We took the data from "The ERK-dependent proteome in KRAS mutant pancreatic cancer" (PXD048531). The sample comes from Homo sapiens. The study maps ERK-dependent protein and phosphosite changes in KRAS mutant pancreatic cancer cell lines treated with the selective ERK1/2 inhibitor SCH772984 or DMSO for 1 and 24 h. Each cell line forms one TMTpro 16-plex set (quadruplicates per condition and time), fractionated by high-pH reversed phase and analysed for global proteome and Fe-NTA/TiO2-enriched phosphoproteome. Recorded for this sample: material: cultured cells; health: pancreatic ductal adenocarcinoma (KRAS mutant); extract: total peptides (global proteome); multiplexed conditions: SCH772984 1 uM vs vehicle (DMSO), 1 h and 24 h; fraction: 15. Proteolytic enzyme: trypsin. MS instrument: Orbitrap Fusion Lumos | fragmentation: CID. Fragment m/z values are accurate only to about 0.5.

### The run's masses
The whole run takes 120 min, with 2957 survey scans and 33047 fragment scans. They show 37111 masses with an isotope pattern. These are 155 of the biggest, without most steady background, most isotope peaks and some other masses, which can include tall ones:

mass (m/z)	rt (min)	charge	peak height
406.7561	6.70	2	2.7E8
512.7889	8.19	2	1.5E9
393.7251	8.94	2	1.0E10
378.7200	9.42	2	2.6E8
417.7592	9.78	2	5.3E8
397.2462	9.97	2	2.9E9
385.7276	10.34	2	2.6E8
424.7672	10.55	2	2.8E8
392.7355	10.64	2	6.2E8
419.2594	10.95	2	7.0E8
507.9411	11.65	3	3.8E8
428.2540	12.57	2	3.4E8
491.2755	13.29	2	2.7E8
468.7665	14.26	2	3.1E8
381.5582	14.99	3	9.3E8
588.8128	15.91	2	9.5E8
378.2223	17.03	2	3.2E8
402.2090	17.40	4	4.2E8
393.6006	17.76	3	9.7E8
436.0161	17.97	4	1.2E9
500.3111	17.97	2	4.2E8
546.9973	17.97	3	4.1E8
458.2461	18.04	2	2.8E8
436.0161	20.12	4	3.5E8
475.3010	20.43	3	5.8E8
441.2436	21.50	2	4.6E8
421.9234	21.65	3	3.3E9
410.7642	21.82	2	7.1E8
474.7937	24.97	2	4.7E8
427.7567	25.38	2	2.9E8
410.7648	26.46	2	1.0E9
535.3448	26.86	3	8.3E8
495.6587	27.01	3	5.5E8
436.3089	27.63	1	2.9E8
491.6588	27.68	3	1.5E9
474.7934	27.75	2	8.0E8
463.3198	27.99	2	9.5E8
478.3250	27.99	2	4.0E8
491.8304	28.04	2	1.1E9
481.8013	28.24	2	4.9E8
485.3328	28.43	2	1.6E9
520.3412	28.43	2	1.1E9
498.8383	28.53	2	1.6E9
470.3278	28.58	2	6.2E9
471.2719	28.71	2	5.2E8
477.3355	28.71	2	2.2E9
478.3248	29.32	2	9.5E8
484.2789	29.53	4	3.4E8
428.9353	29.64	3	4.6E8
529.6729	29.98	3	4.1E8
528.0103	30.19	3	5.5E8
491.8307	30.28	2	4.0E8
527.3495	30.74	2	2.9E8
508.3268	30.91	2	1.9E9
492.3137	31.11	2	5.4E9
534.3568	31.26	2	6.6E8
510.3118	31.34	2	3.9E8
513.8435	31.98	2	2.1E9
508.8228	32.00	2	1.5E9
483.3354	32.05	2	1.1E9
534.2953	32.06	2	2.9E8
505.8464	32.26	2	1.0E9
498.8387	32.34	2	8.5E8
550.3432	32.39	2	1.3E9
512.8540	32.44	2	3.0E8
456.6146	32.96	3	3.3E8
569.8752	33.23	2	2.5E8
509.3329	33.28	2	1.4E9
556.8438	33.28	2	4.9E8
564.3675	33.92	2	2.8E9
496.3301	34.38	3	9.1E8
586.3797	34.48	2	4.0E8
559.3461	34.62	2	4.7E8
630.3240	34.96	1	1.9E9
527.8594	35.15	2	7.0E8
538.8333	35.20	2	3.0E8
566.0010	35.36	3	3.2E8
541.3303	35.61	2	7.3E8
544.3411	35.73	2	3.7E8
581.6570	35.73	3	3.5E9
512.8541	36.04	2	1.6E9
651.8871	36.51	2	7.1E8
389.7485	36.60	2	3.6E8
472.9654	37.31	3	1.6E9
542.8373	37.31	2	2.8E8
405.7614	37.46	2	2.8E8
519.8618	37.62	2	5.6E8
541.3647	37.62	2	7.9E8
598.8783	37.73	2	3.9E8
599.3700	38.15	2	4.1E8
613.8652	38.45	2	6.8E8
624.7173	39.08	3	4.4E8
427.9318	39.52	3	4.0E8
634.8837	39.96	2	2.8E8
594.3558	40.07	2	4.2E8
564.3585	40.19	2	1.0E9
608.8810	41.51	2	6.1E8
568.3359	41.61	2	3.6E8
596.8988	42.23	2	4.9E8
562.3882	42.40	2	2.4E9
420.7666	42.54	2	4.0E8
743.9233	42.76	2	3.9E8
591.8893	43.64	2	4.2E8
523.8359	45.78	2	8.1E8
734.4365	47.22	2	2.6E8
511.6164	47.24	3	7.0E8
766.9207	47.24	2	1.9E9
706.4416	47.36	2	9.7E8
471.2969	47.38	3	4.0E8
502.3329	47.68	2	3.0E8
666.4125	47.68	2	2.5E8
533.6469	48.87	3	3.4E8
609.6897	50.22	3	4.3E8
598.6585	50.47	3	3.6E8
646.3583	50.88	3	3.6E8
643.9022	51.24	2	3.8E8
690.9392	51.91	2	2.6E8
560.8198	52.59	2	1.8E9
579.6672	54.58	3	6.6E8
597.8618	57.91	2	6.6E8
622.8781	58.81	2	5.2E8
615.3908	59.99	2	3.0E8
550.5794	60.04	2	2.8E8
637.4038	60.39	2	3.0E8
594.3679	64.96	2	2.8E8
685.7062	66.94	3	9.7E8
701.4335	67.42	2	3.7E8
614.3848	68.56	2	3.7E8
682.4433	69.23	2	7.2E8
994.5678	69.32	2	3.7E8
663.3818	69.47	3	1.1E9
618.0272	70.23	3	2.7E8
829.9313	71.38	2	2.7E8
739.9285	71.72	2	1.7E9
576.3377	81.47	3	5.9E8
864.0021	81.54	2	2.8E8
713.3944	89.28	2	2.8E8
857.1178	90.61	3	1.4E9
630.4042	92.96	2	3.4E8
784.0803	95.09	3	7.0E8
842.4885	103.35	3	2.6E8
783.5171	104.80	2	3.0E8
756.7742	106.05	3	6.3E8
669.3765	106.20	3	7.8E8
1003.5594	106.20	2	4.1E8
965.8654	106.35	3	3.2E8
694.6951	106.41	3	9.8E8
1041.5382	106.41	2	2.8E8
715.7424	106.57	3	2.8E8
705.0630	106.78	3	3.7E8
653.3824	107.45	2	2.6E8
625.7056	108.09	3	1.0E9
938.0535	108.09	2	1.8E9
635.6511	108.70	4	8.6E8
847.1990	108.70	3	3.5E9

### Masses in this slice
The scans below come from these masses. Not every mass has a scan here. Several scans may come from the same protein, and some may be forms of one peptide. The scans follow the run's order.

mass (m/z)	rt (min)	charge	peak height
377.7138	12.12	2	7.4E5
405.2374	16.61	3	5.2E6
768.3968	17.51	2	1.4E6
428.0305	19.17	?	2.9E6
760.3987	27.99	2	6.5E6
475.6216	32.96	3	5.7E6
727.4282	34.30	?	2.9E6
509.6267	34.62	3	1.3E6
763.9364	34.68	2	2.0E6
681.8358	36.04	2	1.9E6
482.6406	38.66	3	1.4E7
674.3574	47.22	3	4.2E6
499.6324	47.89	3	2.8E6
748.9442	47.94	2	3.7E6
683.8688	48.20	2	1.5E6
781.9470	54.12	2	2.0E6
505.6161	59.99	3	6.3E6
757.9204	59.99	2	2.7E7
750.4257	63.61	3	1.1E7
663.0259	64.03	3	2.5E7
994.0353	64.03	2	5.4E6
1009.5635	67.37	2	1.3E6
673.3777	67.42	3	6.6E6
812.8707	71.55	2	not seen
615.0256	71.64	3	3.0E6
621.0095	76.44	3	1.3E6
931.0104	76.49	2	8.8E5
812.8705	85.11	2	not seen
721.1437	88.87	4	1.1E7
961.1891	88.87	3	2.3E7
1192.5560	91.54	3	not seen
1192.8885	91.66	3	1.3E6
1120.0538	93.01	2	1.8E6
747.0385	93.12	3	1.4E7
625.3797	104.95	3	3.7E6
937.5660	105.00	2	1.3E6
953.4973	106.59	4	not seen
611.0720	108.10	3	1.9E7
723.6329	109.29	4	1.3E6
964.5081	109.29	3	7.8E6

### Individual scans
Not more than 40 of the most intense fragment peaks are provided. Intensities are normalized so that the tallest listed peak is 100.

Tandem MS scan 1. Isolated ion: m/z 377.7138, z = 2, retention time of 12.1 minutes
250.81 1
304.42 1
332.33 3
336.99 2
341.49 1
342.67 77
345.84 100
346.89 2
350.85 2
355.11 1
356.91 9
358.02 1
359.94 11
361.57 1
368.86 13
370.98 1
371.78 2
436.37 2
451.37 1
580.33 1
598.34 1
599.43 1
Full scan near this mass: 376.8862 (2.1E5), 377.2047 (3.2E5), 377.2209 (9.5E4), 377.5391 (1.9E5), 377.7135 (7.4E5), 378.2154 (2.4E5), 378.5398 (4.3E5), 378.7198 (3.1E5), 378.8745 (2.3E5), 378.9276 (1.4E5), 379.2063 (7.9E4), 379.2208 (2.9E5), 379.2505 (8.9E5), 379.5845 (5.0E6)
Fragment assignments: no assignments
Putative peptide: not identified

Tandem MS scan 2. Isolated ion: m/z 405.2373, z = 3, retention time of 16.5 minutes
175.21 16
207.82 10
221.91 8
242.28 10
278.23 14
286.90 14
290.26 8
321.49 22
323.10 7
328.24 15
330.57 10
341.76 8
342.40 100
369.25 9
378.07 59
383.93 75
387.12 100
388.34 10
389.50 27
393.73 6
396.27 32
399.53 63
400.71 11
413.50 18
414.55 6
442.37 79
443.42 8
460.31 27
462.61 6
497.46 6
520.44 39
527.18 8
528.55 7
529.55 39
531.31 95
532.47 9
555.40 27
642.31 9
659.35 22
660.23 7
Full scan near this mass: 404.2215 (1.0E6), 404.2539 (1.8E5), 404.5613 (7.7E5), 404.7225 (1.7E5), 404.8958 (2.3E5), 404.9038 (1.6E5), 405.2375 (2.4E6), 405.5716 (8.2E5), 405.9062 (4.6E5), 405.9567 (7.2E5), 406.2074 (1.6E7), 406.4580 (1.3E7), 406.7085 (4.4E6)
Fragment assignments: 175.21 -> y1, 278.23 -> b2^2+, 290.26 -> y2, 330.57 -> y6^2+, 342.40 -> b3^2+, 378.07 -> b4^2+, 387.12 -> y7^2+, 399.53 -> precursor-H2O^3+, 413.50 -> b5^2+, 442.37 -> b1, 443.42 -> b1 isotope, 460.31 -> y4, 520.44 -> b7^2+, 531.31 -> y5, 532.47 -> y5 isotope, 555.40 -> b2, 659.35 -> y6, 660.23 -> y6 isotope
Putative peptide: [TMTpro]-HLQAAVDR [99%]

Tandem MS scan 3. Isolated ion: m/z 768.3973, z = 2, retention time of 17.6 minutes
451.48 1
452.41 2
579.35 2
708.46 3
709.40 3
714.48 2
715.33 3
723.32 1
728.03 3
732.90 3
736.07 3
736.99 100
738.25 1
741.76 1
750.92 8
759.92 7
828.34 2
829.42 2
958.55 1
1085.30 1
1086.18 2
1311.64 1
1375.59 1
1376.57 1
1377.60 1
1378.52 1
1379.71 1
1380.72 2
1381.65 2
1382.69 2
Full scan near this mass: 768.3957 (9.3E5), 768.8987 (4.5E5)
Fragment assignments: 579.35 -> y3, 708.46 -> y4, 828.34 -> b5
Putative peptide: [TMTpro]-M[Oxidation]SSSDEGAK[TMTpro] [90%]

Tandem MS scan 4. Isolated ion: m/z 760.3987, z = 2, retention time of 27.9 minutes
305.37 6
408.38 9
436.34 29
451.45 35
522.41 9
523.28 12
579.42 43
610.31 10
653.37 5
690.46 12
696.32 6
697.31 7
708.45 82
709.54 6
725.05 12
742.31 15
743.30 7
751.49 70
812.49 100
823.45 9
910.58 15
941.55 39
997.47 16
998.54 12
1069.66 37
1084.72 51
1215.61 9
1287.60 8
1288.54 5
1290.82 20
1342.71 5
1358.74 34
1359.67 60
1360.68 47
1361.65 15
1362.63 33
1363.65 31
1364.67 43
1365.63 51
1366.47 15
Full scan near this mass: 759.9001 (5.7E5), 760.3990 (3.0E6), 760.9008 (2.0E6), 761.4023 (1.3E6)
Against scan 3, this peptide measures about 16.00 Da lighter. Recurring here: scan 3's y3 and y4. Shifted by that mass: scan 3's b5 to 812.49.
Fragment assignments: 408.38 -> a1, 436.34 -> b1, 451.45 -> y1, 522.41 -> y2, 523.28 -> b2, 579.42 -> y3, 610.31 -> b3, 690.46 -> y4-H2O, 697.31 -> b4, 708.45 -> y4, 709.54 -> y4 isotope, 751.49 -> precursor-H2O^2+, 812.49 -> b5, 823.45 -> y5, 910.58 -> y6, 941.55 -> b6, 997.47 -> y7, 998.54 -> b7, 1069.66 -> b8, 1084.72 -> y8
Putative peptide: [TMTpro]-MSSSDEGAK[TMTpro] [99%]

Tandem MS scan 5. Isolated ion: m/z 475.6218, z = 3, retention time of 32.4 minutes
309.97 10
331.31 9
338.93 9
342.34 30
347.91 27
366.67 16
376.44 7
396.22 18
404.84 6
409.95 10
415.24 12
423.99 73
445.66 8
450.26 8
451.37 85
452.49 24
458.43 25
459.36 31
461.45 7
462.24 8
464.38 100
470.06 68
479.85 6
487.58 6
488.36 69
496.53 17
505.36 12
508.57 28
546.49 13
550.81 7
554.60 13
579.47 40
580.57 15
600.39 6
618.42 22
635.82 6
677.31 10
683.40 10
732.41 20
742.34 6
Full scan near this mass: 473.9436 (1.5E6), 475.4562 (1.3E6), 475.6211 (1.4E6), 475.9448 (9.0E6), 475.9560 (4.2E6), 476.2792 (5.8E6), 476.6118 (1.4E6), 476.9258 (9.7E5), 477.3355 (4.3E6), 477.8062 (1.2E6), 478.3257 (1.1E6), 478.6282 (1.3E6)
Fragment assignments: 342.34 -> b3^2+, 423.99 -> b4^2+, 451.37 -> y1, 452.49 -> y1 isotope, 459.36 -> b5^2+, 470.06 -> precursor-H2O^3+, 508.57 -> y2, 546.49 -> b2, 579.47 -> y3, 580.57 -> y3 isotope, 683.40 -> b3, 742.34 -> y4
Putative peptide: [TMTpro]-IQHYAGK[TMTpro] [70%]; or none of these [30%]

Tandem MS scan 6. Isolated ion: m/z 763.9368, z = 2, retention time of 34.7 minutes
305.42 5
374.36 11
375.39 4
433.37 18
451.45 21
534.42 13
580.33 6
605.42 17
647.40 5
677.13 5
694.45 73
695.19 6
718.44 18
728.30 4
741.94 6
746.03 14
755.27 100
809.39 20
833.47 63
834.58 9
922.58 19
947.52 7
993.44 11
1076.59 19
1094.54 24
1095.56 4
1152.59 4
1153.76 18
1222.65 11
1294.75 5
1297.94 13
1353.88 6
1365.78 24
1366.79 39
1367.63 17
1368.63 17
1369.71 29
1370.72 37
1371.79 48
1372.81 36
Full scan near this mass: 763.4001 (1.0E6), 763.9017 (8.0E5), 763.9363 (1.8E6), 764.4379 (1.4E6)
Fragment assignments: 433.37 -> b1 or y1-H2O, 451.45 -> y1, 534.42 -> b2, 580.33 -> y2, 605.42 -> b3, 694.45 -> y3, 718.44 -> b4, 755.27 -> precursor-H2O^2+, 809.39 -> y4, 833.47 -> b5, 834.58 -> b5 isotope, 922.58 -> y5, 947.52 -> b6, 993.44 -> y6, 1076.59 -> b7, 1094.54 -> y7, 1095.56 -> y7 isotope
Putative peptide: [TMTpro]-QTALDNEK[TMTpro] [99%]

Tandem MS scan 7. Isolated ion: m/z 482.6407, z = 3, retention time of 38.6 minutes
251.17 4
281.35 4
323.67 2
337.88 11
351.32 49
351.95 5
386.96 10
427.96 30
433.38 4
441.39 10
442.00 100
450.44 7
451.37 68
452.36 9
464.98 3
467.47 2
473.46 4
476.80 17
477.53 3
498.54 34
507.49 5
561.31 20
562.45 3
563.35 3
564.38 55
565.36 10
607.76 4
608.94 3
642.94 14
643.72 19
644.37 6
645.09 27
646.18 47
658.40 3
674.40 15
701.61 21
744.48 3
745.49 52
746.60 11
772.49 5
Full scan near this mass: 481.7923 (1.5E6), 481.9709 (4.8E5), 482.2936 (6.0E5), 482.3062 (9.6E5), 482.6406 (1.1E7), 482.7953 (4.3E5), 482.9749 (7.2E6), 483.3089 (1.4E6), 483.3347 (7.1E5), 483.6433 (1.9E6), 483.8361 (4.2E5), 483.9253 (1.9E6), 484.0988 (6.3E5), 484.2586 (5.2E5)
Fragment assignments: 351.32 -> y3^2+, 386.96 -> y4^2+, 442.00 -> b5^2+, 451.37 -> y1, 452.36 -> y1 isotope, 476.80 -> precursor-H2O^3+, 498.54 -> b6^2+, 507.49 -> y6^2+, 561.31 -> b2, 562.45 -> b2 isotope, 564.38 -> y2, 565.36 -> y2 isotope, 674.40 -> b3, 701.61 -> y3, 745.49 -> b4, 746.60 -> b4 isotope, 772.49 -> y4
Putative peptide: [TMTpro]-QQLAHLK[TMTpro] [99%]

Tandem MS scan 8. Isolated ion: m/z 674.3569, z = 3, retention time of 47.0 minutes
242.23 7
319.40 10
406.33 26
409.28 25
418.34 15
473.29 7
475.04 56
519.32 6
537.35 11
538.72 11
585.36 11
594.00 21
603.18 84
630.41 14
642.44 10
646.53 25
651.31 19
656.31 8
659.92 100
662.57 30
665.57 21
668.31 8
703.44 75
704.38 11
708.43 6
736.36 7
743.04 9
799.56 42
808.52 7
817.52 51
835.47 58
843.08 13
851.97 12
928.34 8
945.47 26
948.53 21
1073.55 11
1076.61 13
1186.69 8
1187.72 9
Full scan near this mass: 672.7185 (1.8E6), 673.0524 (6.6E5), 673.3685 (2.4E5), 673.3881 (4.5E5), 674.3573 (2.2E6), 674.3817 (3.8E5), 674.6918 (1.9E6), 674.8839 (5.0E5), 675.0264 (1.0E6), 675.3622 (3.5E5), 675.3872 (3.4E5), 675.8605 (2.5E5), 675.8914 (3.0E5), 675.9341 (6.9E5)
Fragment assignments: 406.33 -> a1 or y4, 409.28 -> y8^2+, 418.34 -> b5^2+, 473.29 -> y9^2+, 475.04 -> b6^2+, 519.32 -> y5, 537.35 -> y10^2+, 594.00 -> y11^2+ or b8-H2O^2+, 603.18 -> b8^2+, 651.31 -> b9-H2O^2+ or b9-NH3^2+, 659.92 -> b9^2+, 703.44 -> y7, 704.38 -> y7 isotope, 736.36 -> b4, 743.04 -> b11-H2O^2+, 799.56 -> b12-H2O^2+, 808.52 -> b12^2+, 817.52 -> y8, 835.47 -> b5, 843.08 -> b13-H2O^2+, 851.97 -> b13^2+, 945.47 -> y9, 948.53 -> b6, 1073.55 -> y10, 1076.61 -> b7
Putative peptide: [TMTpro]-ENTSVLQQNPSLSGSR [99%]

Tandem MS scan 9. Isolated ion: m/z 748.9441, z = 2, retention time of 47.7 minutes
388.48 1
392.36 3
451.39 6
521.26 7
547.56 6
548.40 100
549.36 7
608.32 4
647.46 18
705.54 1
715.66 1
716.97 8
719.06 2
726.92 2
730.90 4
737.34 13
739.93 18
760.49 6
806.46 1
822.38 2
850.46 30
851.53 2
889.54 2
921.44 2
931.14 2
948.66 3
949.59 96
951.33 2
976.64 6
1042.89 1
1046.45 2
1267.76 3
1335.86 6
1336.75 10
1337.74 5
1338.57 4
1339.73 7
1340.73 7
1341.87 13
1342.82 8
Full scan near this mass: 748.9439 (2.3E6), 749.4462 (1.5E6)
Fragment assignments: 392.36 -> b1, 451.39 -> y1, 521.26 -> b2, 548.40 -> y2, 549.36 -> y2 isotope, 608.32 -> b3, 647.46 -> y3, 737.34 -> b4, 739.93 -> precursor-H2O^2+, 760.49 -> y4, 822.38 -> a5, 850.46 -> b5, 851.53 -> b5 isotope, 949.59 -> b6, 976.64 -> y6
Putative peptide: [TMTpro]-SESEIVPK[TMTpro] [99%]

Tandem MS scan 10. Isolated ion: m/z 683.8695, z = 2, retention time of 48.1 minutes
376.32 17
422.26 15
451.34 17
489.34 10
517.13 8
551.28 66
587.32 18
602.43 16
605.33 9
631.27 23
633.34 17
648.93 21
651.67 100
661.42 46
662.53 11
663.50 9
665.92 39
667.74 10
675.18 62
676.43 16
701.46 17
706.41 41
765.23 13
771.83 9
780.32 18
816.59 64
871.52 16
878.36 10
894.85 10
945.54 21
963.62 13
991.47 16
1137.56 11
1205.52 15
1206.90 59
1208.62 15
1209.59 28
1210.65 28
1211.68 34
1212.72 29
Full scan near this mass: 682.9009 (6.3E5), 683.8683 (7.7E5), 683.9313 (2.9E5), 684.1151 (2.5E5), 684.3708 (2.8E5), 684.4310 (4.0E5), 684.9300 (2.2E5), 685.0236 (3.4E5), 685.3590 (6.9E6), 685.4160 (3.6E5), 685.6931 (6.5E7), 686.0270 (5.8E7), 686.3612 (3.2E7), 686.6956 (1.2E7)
Fragment assignments: 376.32 -> b1, 422.26 -> y3, 489.34 -> b2, 551.28 -> y4, 602.43 -> b3, 675.18 -> precursor-H2O^2+, 701.46 -> b4, 765.23 -> y6, 816.59 -> b5, 878.36 -> y7, 945.54 -> b6, 991.47 -> y8
Putative peptide: [TMTpro]-ALIVDESC[Carbamidomethyl]R [99%]

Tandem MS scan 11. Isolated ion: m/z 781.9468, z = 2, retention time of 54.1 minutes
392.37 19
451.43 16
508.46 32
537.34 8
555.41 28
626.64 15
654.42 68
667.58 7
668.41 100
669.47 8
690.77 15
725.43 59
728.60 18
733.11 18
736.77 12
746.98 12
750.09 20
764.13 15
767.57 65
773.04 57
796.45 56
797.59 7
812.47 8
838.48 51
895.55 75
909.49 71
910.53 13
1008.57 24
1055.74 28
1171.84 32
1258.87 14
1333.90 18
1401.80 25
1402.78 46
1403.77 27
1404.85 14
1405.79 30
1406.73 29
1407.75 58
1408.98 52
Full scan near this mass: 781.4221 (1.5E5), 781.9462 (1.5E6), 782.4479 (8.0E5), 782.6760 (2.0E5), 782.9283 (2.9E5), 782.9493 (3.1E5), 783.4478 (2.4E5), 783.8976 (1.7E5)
Fragment assignments: 392.37 -> b1, 451.43 -> y1, 508.46 -> y2, 537.34 -> b2-H2O, 555.41 -> b2, 626.64 -> a3, 654.42 -> b3, 668.41 -> y3, 669.47 -> y3 isotope, 725.43 -> b4, 767.57 -> y4, 773.04 -> precursor-H2O^2+, 796.45 -> b5, 797.59 -> b5 isotope, 838.48 -> y5, 895.55 -> b6, 909.49 -> y6, 910.53 -> y6 isotope, 1008.57 -> y7, 1055.74 -> b7, 1171.84 -> y8
Putative peptide: [TMTpro]-SYVAAVC[Carbamidomethyl]GK[TMTpro] [99%]

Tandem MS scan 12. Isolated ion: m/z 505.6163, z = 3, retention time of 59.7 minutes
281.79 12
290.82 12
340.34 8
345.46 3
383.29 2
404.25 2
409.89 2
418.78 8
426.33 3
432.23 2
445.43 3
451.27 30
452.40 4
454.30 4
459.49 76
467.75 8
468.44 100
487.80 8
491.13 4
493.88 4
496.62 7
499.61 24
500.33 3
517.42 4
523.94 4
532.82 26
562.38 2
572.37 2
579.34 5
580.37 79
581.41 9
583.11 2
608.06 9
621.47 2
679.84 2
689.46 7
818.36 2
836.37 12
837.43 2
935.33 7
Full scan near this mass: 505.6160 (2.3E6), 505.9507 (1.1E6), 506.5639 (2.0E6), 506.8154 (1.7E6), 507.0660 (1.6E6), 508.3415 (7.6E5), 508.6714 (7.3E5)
Fragment assignments: 290.82 -> y2^2+, 340.34 -> y3^2+, 418.78 -> b4^2+, 451.27 -> y1, 452.40 -> y1 isotope, 459.49 -> b5-H2O^2+, 468.44 -> b5^2+, 491.13 -> b1, 499.61 -> precursor-H2O^3+, 532.82 -> b6^2+, 580.37 -> y2, 581.41 -> y2 isotope, 836.37 -> b4, 837.43 -> b4 isotope, 935.33 -> b5
Putative peptide: [TMTpro]-WEDTVEK[TMTpro] [90%]

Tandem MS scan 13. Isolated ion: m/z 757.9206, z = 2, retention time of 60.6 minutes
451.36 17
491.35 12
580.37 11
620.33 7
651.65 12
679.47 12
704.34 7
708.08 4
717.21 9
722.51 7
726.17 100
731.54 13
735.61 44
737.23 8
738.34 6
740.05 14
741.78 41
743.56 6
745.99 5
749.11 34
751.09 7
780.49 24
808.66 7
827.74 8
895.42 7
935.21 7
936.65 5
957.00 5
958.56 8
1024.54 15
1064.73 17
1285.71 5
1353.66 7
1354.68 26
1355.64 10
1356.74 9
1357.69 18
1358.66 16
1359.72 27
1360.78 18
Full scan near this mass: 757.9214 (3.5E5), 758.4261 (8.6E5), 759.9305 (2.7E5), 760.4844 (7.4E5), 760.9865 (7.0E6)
The same neutral mass as scan 12, in a different charge state. Shared peaks include scan 12's b1, y1 and y2.
Fragment assignments: 451.36 -> y1, 491.35 -> b1, 580.37 -> y2, 620.33 -> b2, 679.47 -> y3, 735.61 -> b3, 749.11 -> precursor-H2O^2+, 780.49 -> y4, 895.42 -> y5, 1024.54 -> y6
Putative peptide: [TMTpro]-WEDTVEK[TMTpro] [99%]

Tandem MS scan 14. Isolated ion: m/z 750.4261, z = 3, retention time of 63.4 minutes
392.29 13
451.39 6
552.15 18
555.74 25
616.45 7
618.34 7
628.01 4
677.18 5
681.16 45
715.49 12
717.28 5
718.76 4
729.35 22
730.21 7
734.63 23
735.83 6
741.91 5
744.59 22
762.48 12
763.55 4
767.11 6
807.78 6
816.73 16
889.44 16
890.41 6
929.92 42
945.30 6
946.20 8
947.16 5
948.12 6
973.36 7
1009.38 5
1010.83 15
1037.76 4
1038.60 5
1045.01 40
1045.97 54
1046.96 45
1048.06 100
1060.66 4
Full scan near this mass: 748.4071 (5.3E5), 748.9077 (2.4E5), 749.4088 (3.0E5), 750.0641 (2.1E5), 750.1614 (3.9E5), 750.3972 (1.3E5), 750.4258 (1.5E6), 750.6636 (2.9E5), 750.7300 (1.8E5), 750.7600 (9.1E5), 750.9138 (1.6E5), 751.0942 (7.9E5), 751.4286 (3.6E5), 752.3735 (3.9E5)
Fragment assignments: 392.29 -> b1, 451.39 -> y1, 552.15 -> y7^2+, 616.45 -> y8^2+, 618.34 -> b3, 681.16 -> y9^2+, 717.28 -> b4, 729.35 -> y10-H2O^2+, 762.48 -> y4, 763.55 -> y4 isotope, 767.11 -> y11^2+, 816.73 -> y12^2+, 889.44 -> b6, 890.41 -> b6 isotope, 929.92 -> y14^2+
Putative peptide: [TMTpro]-SPEVGDEEALRPLTK[TMTpro] [99%]

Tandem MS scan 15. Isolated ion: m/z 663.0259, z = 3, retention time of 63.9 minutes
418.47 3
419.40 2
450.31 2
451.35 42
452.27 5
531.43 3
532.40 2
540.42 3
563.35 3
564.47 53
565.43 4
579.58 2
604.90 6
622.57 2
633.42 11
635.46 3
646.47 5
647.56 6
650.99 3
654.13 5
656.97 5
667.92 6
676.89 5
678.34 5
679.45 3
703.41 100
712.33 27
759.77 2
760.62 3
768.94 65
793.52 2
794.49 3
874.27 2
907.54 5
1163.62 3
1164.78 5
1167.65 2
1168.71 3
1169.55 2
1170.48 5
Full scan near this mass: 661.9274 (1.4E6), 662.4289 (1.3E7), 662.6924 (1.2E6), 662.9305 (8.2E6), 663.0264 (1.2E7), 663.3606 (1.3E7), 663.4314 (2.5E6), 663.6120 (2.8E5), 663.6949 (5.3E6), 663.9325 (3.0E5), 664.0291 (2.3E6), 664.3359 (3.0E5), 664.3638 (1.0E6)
Fragment assignments: 451.35 -> y1, 452.27 -> y1 isotope, 540.42 -> b7^2+, 564.47 -> y2, 565.43 -> y2 isotope, 604.90 -> b8^2+, 633.42 -> b9^2+, 635.46 -> y3, 676.89 -> b10^2+, 703.41 -> b11-H2O^2+, 712.33 -> b11^2+ or y10-H2O^2+, 768.94 -> b12^2+
Putative peptide: [TMTpro]-GSPFQEEEGSALK[TMTpro] [90%]

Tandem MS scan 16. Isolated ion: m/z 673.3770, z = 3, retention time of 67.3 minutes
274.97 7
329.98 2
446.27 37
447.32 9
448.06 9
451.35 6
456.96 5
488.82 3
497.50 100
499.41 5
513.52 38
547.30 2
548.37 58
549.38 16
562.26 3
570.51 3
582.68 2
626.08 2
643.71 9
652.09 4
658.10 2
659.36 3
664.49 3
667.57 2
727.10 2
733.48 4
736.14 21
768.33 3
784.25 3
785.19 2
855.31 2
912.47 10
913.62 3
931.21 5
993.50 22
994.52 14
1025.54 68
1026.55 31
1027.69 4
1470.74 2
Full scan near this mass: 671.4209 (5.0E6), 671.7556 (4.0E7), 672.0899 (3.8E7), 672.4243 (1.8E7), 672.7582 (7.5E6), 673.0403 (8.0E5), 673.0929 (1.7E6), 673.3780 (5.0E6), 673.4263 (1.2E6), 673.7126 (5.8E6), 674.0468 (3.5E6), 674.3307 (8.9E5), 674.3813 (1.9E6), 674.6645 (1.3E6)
Fragment assignments: 274.97 -> y2^2+, 451.35 -> y1, 456.96 -> b7^2+, 497.50 -> y6^2+, 513.52 -> b8^2+, 548.37 -> y2, 549.38 -> y2 isotope, 562.26 -> b9^2+, 582.68 -> y8^2+, 643.71 -> b10^2+, 659.36 -> y3-NH3, 667.57 -> precursor-H2O^3+, 727.10 -> b12-H2O^2+, 733.48 -> y4, 736.14 -> b12^2+, 768.33 -> b5, 912.47 -> b7, 913.62 -> b7 isotope, 993.50 -> y6, 994.52 -> y6 isotope, 1025.54 -> b8, 1026.55 -> b8 isotope, 1470.74 -> b12
Putative peptide: [TMTpro]-YGSGVSGIPYGQPK[TMTpro] [99%]

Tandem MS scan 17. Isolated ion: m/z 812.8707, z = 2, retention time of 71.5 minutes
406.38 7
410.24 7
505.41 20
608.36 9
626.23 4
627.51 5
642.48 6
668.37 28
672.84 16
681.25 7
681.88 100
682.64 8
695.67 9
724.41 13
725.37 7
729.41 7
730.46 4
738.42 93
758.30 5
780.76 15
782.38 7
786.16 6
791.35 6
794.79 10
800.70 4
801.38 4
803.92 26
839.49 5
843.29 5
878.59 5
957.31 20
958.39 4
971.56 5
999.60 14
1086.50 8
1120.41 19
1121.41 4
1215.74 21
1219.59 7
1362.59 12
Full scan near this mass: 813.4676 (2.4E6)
Fragment assignments: 406.38 -> b1, 410.24 -> y3, 505.41 -> b2, 608.36 -> y5-H2O, 626.23 -> y5, 668.37 -> b3, 782.38 -> b5, 786.16 -> y6, 803.92 -> precursor-H2O^2+, 839.49 -> b6, 843.29 -> y7, 957.31 -> y9, 958.39 -> y9 isotope, 971.56 -> a7, 999.60 -> b7, 1086.50 -> b8, 1120.41 -> y10, 1121.41 -> y10 isotope, 1215.74 -> b9, 1219.59 -> y11, 1362.59 -> b10
Putative peptide: [TMTpro]-TVYGGGC[Carbamidomethyl]SEM[Oxidation]LM [99%]

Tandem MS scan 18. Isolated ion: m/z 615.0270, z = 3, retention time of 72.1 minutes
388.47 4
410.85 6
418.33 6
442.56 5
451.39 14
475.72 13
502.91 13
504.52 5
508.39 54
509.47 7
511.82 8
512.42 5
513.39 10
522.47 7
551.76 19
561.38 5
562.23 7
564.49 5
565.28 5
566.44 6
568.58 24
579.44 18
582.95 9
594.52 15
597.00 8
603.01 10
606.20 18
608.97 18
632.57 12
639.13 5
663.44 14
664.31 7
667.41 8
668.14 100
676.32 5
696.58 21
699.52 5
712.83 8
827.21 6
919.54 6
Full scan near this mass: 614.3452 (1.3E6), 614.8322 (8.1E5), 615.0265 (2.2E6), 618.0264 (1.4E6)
Fragment assignments: 410.85 -> y5^2+, 451.39 -> y1, 508.39 -> y2, 509.47 -> y2 isotope, 511.82 -> b6^2+, 561.38 -> y3-H2O, 562.23 -> b2, 568.58 -> b7^2+, 579.44 -> y3, 608.97 -> precursor-H2O^3+, 668.14 -> b9^2+, 919.54 -> y6
Putative peptide: [TMTpro]-EQLM[Oxidation]TVLQAGK[TMTpro] isolated at M+1 [99%]

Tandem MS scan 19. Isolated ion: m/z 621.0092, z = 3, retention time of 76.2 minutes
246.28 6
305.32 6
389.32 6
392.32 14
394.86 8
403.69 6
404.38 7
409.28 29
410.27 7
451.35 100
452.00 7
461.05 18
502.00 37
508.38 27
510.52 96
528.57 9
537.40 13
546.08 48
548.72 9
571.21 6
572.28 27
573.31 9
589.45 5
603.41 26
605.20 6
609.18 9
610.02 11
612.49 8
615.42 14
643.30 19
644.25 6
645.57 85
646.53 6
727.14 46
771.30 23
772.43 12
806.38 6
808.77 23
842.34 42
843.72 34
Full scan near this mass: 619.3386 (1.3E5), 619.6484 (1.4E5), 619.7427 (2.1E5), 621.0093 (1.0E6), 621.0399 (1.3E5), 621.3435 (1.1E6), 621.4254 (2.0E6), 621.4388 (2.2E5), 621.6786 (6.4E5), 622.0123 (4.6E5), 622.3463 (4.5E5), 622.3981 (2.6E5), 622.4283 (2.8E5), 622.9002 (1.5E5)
Fragment assignments: 392.32 -> y3-NH3, 404.38 -> b1, 409.28 -> y3, 410.27 -> y3 isotope, 461.05 -> b6^2+, 510.52 -> b7^2+, 528.57 -> y9^2+, 546.08 -> b8^2+, 572.28 -> y4, 573.31 -> y4 isotope, 610.02 -> b9^2+, 643.30 -> y5, 644.25 -> y5 isotope, 645.57 -> b10^2+, 727.14 -> b11^2+, 771.30 -> y6, 772.43 -> y6 isotope, 806.38 -> b5, 808.77 -> b12^2+, 842.34 -> y7, 843.72 -> b13^2+
Putative peptide: [TMTpro]-VSTTLNVAQAYYAR [99%]

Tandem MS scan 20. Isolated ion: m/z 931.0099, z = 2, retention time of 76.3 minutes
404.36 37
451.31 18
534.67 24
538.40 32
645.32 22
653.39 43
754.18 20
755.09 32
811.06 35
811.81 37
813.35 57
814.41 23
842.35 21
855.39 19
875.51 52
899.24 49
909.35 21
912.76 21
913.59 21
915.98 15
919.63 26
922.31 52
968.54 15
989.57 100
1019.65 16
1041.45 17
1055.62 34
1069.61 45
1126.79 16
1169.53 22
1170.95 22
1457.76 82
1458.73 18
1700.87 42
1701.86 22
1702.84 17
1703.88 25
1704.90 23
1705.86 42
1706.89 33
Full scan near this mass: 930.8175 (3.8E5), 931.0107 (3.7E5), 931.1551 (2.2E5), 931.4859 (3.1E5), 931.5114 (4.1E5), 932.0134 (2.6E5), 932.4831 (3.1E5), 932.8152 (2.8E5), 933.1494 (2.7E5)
Fragment assignments: 404.36 -> b1, 842.35 -> y7, 922.31 -> precursor-H2O^2+, 1019.65 -> b7, 1055.62 -> y9, 1457.76 -> y13, 1458.73 -> y13 isotope
Putative peptide: [TMTpro]-VSTTLNVAQAYYAR [60%]; or none of these [40%]

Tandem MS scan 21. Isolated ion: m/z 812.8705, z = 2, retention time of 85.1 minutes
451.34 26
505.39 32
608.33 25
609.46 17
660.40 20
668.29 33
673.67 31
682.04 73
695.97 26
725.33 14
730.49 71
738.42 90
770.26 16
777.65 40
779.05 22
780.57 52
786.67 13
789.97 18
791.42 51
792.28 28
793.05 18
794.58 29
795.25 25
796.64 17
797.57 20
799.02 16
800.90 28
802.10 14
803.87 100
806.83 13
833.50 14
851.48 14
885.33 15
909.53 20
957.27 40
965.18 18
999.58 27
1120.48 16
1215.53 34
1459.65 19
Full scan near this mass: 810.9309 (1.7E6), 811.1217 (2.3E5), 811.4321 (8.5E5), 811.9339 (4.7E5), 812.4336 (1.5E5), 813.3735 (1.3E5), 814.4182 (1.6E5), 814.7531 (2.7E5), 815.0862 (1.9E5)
Same precursor as scan 17, but 14 min later. Recurring here: that scan's b2, b3, b7, b9, y9 and y10.
Fragment assignments: 505.39 -> b2, 668.29 -> b3, 725.33 -> b4, 803.87 -> precursor-H2O^2+, 957.27 -> y9, 999.58 -> b7, 1120.48 -> y10, 1215.53 -> b9
Putative peptide: [TMTpro]-TVYGGGC[Carbamidomethyl]SEM[Oxidation]LM [65%]; or [TMTpro]-TVYGGGC[Carbamidomethyl]SEMLM[Oxidation] [30%]

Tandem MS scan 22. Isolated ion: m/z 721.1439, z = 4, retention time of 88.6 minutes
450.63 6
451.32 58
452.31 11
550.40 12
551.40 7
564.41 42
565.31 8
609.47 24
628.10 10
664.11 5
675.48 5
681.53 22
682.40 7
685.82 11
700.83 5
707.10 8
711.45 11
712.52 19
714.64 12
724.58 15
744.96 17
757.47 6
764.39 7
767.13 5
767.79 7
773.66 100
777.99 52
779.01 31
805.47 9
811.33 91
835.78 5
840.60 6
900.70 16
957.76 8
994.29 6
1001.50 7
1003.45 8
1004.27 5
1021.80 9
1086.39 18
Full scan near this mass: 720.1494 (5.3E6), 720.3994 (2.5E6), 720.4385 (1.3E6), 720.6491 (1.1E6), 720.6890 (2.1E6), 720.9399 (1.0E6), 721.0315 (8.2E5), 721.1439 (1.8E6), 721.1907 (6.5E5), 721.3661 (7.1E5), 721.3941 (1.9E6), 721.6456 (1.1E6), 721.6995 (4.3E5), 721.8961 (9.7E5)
Fragment assignments: 451.32 -> y1, 452.31 -> y1 isotope, 564.41 -> y2, 565.31 -> y2 isotope, 609.47 -> b8^2+, 711.45 -> y3, 714.64 -> b10^2+, 840.60 -> y4, 900.70 -> b13^2+, 957.76 -> b14^2+, 1021.80 -> b15^2+, 1086.39 -> b16^2+
Putative peptide: [TMTpro]-SLDQEIARPLENENQEFLK[TMTpro] [99%]

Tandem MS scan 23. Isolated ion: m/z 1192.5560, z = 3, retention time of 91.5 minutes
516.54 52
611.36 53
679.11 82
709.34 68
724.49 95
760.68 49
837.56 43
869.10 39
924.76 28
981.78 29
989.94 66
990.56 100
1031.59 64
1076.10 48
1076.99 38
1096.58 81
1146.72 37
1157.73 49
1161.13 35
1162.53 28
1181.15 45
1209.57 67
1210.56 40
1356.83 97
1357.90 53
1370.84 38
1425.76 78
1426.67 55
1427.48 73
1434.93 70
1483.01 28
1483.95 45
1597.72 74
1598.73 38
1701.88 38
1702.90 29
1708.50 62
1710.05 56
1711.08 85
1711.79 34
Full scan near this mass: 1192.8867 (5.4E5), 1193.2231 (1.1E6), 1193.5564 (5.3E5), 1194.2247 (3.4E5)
Fragment assignments: 516.54 -> y6^2+, 611.36 -> y2, 679.11 -> y9^2+, 709.34 -> b3, 724.49 -> y3, 760.68 -> y10^2+ or y17^3+, 837.56 -> y4, 869.10 -> y12^2+, 924.76 -> y13-NH3^2+, 981.78 -> y14-NH3^2+, 989.94 -> y14^2+, 1031.59 -> y6, 1076.10 -> y16^2+, 1096.58 -> b7, 1146.72 -> y7, 1209.57 -> b8, 1210.56 -> b8 isotope, 1356.83 -> y9, 1357.90 -> y9 isotope, 1425.76 -> b10, 1483.01 -> b24^2+ or y24-H2O^2+, 1597.72 -> b12, 1598.73 -> b12 isotope, 1711.79 -> b13
Putative peptide: [TMTpro]-C[Carbamidomethyl]EDC[Carbamidomethyl]GGLLSEGDNQGC[Carbamidomethyl]YPLDGHILC[Carbamidomethyl]K[TMTpro] [99%]

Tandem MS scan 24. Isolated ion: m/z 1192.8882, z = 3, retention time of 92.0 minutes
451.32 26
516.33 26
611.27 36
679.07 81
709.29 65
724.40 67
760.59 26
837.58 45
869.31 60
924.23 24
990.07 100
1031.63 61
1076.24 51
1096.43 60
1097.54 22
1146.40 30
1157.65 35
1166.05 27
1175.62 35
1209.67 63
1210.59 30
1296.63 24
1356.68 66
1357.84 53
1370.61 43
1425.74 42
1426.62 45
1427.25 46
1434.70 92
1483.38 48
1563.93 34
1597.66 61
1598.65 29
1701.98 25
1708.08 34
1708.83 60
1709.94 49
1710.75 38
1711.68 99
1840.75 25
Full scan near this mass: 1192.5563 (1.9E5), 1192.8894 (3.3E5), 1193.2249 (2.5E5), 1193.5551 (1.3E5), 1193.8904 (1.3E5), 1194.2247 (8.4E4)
Fragment assignments: 451.32 -> y1, 516.33 -> y6^2+, 611.27 -> y2, 679.07 -> y9^2+, 709.29 -> b3, 724.40 -> y3, 760.59 -> y10^2+, 837.58 -> y4, 869.31 -> b4, 924.23 -> y13-H2O^2+, 990.07 -> y14^2+, 1031.63 -> y6, 1076.24 -> y16^2+, 1096.43 -> b7, 1097.54 -> b7 isotope, 1146.40 -> y7, 1209.67 -> b8, 1210.59 -> b8 isotope, 1296.63 -> b9, 1356.68 -> y9, 1357.84 -> y9 isotope, 1426.62 -> b23^2+, 1483.38 -> b24^2+, 1597.66 -> b12, 1598.65 -> b12 isotope, 1711.68 -> b13
Putative peptide: [TMTpro]-C[Carbamidomethyl]EDC[Carbamidomethyl]GGLLSEGDNQGC[Carbamidomethyl]YPLDGHILC[Carbamidomethyl]K[TMTpro] isolated at M+1 [85%]; or none of these [15%]

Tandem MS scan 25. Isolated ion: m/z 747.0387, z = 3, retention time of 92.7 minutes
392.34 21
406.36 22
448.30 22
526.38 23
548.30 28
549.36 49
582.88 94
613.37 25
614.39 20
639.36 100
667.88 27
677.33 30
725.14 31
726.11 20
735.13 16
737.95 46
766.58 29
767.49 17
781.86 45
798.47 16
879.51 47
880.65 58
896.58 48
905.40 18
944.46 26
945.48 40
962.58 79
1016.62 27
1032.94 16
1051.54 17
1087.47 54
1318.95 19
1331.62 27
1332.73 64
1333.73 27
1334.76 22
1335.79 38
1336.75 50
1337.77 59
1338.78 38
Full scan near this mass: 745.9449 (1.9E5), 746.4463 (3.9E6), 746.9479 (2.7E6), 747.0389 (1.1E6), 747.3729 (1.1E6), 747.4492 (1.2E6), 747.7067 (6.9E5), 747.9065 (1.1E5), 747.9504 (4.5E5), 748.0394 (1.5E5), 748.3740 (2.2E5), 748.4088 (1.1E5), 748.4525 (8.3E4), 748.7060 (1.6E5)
Fragment assignments: 392.34 -> b1, 448.30 -> y3, 526.38 -> b7^2+, 549.36 -> y4, 582.88 -> b8^2+, 639.36 -> b9^2+, 667.88 -> b10^2+, 677.33 -> y5, 781.86 -> b12^2+, 896.58 -> b14^2+, 905.40 -> y7, 962.58 -> y8, 1032.94 -> b16^2+, 1051.54 -> b7
Putative peptide: [TMTpro]-SPAESC[Carbamidomethyl]DLLGDIQTC[Carbamidomethyl]IR [90%]

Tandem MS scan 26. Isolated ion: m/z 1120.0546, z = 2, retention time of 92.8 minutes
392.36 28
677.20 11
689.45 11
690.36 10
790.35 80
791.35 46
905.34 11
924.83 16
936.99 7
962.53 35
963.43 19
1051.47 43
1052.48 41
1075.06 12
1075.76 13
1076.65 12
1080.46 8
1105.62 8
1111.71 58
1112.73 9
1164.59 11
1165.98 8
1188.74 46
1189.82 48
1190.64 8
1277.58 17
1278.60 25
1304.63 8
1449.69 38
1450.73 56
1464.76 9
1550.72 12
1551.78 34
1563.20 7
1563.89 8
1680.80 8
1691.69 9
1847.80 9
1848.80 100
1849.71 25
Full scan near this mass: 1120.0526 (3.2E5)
The same neutral mass as scan 25, at another charge and at about the same time. Shared peaks include that scan's b1, b7, y5, y7 and y8.
Fragment assignments: 392.36 -> b1, 677.20 -> y5, 689.45 -> b4, 790.35 -> y6, 791.35 -> y6 isotope, 905.34 -> y7, 924.83 -> y16^2+, 962.53 -> y8, 963.43 -> y8 isotope, 1051.47 -> b7, 1075.76 -> y9, 1164.59 -> b8, 1188.74 -> y10, 1277.58 -> b9, 1449.69 -> b11, 1550.72 -> y13, 1847.80 -> y16
Putative peptide: [TMTpro]-SPAESC[Carbamidomethyl]DLLGDIQTC[Carbamidomethyl]IR [99%]

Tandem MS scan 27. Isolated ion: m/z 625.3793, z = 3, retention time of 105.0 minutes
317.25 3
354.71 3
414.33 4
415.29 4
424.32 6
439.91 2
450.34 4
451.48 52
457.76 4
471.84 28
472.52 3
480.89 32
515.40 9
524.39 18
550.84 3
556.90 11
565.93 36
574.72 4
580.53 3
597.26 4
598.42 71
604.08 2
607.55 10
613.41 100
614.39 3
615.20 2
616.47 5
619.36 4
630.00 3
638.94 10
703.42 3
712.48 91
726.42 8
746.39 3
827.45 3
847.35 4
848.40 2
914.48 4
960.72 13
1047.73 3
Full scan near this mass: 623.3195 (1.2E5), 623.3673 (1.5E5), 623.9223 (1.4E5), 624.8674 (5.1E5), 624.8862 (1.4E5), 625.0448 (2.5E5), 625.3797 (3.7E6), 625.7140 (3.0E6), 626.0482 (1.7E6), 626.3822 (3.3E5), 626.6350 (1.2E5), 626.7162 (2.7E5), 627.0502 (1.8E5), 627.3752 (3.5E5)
Fragment assignments: 414.33 -> y4^2+, 415.29 -> b5-H2O^2+, 424.32 -> b5^2+, 451.48 -> y1, 457.76 -> y5^2+, 471.84 -> b6-H2O^2+, 480.89 -> b6^2+, 515.40 -> b7-H2O^2+, 524.39 -> b7^2+, 565.93 -> b8-H2O^2+, 598.42 -> y2, 630.00 -> b9-H2O^2+, 638.94 -> b9^2+, 703.42 -> b10-H2O^2+, 712.48 -> b10^2+, 726.42 -> y3, 746.39 -> b4, 827.45 -> y4, 847.35 -> b5, 848.40 -> b5 isotope, 914.48 -> y5, 960.72 -> b6, 1047.73 -> b7
Putative peptide: [TMTpro]-SLLQTLSTQFK[TMTpro] [99%]

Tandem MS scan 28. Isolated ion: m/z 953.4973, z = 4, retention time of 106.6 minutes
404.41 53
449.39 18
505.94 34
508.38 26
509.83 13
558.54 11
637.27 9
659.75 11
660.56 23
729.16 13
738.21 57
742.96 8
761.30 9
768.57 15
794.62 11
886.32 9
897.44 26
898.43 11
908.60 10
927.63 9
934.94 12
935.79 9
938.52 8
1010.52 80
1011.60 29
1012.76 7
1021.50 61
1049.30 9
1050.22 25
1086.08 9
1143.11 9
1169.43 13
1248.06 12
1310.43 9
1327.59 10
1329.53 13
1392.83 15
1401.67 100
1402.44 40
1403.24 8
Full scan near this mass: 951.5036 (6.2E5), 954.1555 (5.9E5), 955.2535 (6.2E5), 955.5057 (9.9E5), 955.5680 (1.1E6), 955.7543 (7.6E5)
Fragment assignments: 404.41 -> b1, 449.39 -> b6^2+, 505.94 -> b7^2+, 508.38 -> y2, 509.83 -> y7^2+, 558.54 -> b3, 637.27 -> y3, 738.21 -> y12^2+, 768.57 -> b5, 794.62 -> y13^2+, 897.44 -> b6, 898.43 -> b6 isotope, 908.60 -> y15^2+, 934.94 -> b16^2+ or y16-H2O^2+, 1010.52 -> b7, 1011.60 -> b7 isotope, 1021.50 -> y18^2+, 1169.43 -> b21^2+, 1401.67 -> y26^2+
Putative peptide: [TMTpro]-VPGPLEIPSGM[Oxidation]EDAGPGADIIGVN[Deamidated]GQGPNLEGK[TMTpro] [60%]; or none of these [40%]

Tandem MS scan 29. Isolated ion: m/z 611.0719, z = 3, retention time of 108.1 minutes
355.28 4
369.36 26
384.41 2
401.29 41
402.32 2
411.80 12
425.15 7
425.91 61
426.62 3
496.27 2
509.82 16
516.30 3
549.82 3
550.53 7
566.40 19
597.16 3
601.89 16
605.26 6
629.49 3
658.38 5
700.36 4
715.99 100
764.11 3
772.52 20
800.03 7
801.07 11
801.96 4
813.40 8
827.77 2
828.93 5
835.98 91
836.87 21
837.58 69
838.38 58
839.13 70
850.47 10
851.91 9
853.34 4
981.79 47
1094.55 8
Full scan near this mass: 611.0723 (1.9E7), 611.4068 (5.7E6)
Fragment assignments: 369.36 -> b1^2+, 401.29 -> y3, 402.32 -> y3 isotope, 425.91 -> b2^2+, 509.82 -> b4^2+, 516.30 -> y4, 566.40 -> b5^2+, 601.89 -> b6^2+, 658.38 -> b7^2+, 700.36 -> y6, 715.99 -> b8^2+, 772.52 -> b9^2+, 813.40 -> y7, 828.93 -> b10^2+, 850.47 -> b2, 1094.55 -> y10
Putative peptide: [TMTpro]-K[TMTpro]LPAIALDLLR [99%]

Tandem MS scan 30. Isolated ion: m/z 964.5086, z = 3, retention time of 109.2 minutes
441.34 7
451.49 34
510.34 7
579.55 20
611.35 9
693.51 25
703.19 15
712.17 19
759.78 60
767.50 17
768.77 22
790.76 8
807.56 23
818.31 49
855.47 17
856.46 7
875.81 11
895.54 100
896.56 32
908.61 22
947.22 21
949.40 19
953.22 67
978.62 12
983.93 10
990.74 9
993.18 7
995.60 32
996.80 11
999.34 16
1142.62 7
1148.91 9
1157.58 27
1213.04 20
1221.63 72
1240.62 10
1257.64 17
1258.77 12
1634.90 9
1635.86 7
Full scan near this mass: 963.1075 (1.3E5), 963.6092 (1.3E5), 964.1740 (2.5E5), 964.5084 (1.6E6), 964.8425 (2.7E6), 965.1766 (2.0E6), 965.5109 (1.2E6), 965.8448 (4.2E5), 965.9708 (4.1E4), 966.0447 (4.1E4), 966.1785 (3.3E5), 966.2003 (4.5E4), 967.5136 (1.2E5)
Fragment assignments: 451.49 -> y1, 579.55 -> y2, 693.51 -> y3, 703.19 -> b10-H2O^2+, 712.17 -> b10^2+, 759.78 -> b11-H2O^2+, 767.50 -> b4, 768.77 -> b11^2+, 807.56 -> y4, 818.31 -> b12^2+, 875.81 -> b13^2+, 895.54 -> b5, 896.56 -> b5 isotope, 908.61 -> y5, 949.40 -> b14^2+, 978.62 -> y6-NH3, 995.60 -> y6, 999.34 -> y15^2+, 1142.62 -> y7, 1240.62 -> y8-NH3, 1257.64 -> y8, 1634.90 -> b12, 1635.86 -> b12 isotope
Putative peptide: [TMTpro]-AMFLQPDLDSLVDFSTNNQK[TMTpro] [99%]

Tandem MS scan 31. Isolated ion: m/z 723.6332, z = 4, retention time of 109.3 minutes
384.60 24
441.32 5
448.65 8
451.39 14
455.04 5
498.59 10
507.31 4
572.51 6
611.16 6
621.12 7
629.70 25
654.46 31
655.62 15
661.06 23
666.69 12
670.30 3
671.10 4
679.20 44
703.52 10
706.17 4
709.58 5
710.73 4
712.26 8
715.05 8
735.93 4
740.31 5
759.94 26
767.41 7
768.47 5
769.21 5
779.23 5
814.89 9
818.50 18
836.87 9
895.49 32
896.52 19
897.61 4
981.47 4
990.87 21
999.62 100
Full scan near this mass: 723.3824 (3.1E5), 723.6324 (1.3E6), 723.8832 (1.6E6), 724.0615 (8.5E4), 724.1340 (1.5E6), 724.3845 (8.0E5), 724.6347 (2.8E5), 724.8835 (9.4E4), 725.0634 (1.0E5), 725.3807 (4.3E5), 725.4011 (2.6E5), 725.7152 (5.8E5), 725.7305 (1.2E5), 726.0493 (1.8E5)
The same neutral mass as scan 30, at another charge and at about the same time. Recurring here: that scan's b4, b5, b10^2+ and y1.
Fragment assignments: 451.39 -> y1, 498.59 -> y6^2+, 507.31 -> b2, 629.70 -> y8^2+, 654.46 -> b3, 655.62 -> b3 isotope, 679.20 -> y9^2+, 712.26 -> b10^2+, 767.41 -> b4, 779.23 -> y11^2+, 836.87 -> y12^2+, 895.49 -> b5, 896.52 -> b5 isotope
Putative peptide: [TMTpro]-AMFLQPDLDSLVDFSTNNQK[TMTpro] [99%]

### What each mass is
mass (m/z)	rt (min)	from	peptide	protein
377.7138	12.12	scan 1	unlabelled	-
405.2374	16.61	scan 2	[TMTpro]-HLQAAVDR	BICD2
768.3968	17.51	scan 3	[TMTpro]-M[Oxidation]SSSDEGAK[TMTpro]	NEU1
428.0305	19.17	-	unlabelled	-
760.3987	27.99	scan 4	[TMTpro]-MSSSDEGAK[TMTpro]	NEU1
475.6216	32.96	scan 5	[TMTpro]-IQHYAGK[TMTpro] (uncertain)	MYO1B (or a close relative), if the peptide is right
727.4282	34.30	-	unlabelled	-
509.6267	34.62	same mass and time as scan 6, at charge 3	[TMTpro]-QTALDNEK[TMTpro]	BICD2
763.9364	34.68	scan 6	[TMTpro]-QTALDNEK[TMTpro]	BICD2
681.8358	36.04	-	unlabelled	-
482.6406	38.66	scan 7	[TMTpro]-QQLAHLK[TMTpro]	NES
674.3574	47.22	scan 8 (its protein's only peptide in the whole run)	[TMTpro]-ENTSVLQQNPSLSGSR	TAF8 (rests on one peptide)
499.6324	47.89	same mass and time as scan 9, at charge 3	[TMTpro]-SESEIVPK[TMTpro]	HBS1L
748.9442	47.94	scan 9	[TMTpro]-SESEIVPK[TMTpro]	HBS1L
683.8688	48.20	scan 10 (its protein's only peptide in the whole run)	[TMTpro]-ALIVDESC[Carbamidomethyl]R	PPP1R18 (rests on one peptide)
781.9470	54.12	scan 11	[TMTpro]-SYVAAVC[Carbamidomethyl]GK[TMTpro]	MYO1B (or a close relative)
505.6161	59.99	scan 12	[TMTpro]-WEDTVEK[TMTpro]	NES
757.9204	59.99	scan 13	[TMTpro]-WEDTVEK[TMTpro]	NES
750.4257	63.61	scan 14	[TMTpro]-SPEVGDEEALRPLTK[TMTpro]	NES
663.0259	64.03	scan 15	[TMTpro]-GSPFQEEEGSALK[TMTpro]	NES
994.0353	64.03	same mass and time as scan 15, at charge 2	[TMTpro]-GSPFQEEEGSALK[TMTpro]	NES
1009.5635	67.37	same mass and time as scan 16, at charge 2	[TMTpro]-YGSGVSGIPYGQPK[TMTpro]	NEU1
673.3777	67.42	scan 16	[TMTpro]-YGSGVSGIPYGQPK[TMTpro]	NEU1
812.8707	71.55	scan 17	[TMTpro]-TVYGGGC[Carbamidomethyl]SEM[Oxidation]LM	CCT2
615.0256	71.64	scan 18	[TMTpro]-EQLM[Oxidation]TVLQAGK[TMTpro] isolated at M+1	MYBBP1A
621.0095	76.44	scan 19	[TMTpro]-VSTTLNVAQAYYAR	MYO1B
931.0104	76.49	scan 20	[TMTpro]-VSTTLNVAQAYYAR (uncertain)	MYO1B, if the peptide is right
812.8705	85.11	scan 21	[TMTpro]-TVYGGGC[Carbamidomethyl]SEM[Oxidation]LM (site uncertain)	CCT2
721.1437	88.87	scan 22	[TMTpro]-SLDQEIARPLENENQEFLK[TMTpro]	NES
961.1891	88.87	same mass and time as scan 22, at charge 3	[TMTpro]-SLDQEIARPLENENQEFLK[TMTpro]	NES
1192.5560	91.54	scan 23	[TMTpro]-C[Carbamidomethyl]EDC[Carbamidomethyl]GGLLSEGDNQGC[Carbamidomethyl]YPLDGHILC[Carbamidomethyl]K[TMTpro]	LPP
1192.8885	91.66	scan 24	[TMTpro]-C[Carbamidomethyl]EDC[Carbamidomethyl]GGLLSEGDNQGC[Carbamidomethyl]YPLDGHILC[Carbamidomethyl]K[TMTpro] isolated at M+1	LPP
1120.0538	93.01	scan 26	[TMTpro]-SPAESC[Carbamidomethyl]DLLGDIQTC[Carbamidomethyl]IR	MYBBP1A
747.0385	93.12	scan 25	[TMTpro]-SPAESC[Carbamidomethyl]DLLGDIQTC[Carbamidomethyl]IR	MYBBP1A
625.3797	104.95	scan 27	[TMTpro]-SLLQTLSTQFK[TMTpro]	MYBBP1A
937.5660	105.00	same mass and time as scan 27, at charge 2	[TMTpro]-SLLQTLSTQFK[TMTpro]	MYBBP1A
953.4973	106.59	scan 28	[TMTpro]-VPGPLEIPSGM[Oxidation]EDAGPGADIIGVN[Deamidated]GQGPNLEGK[TMTpro] (uncertain)	NES, if the peptide is right
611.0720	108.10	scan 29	[TMTpro]-K[TMTpro]LPAIALDLLR	MYBBP1A
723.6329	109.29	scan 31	[TMTpro]-AMFLQPDLDSLVDFSTNNQK[TMTpro]	MYBBP1A
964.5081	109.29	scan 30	[TMTpro]-AMFLQPDLDSLVDFSTNNQK[TMTpro]	MYBBP1A

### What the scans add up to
- Scans 2 and 6: 2 peptides of Protein bicaudal D homolog 2 (BICD2, Q8TD16). These scans cover residues 407-414 and 640-647 of its 824 residues.
- Scans 3, 4 and 16: 2 peptides of Sialidase-1 (NEU1, Q99519). These scans cover residues 99-107 and 242-255 of its 415 residues.
- Scans 7, 12, 13, 14, 15 and 22: 5 peptides of Nestin (NES, P48681). These scans cover residues 286-292, 680-694, 790-808, 951-957 and 1576-1588 of its 1621 residues. Scan 28 may belong here too.
- Scans 11 and 19: 2 peptides of Unconventional myosin-Ib (MYO1B, O43795). These scans cover residues 123-131 and 336-349 of its 1136 residues. 1 of the peptides could also come from a close relative. Scans 5 and 20 may belong here too.
- Scans 18, 25, 26, 27, 29, 30 and 31: 5 peptides of Myb-binding protein 1A (MYBBP1A, Q9BQG0). These scans cover residues 263-273, 412-431, 519-529, 609-625 and 758-768 of its 1328 residues.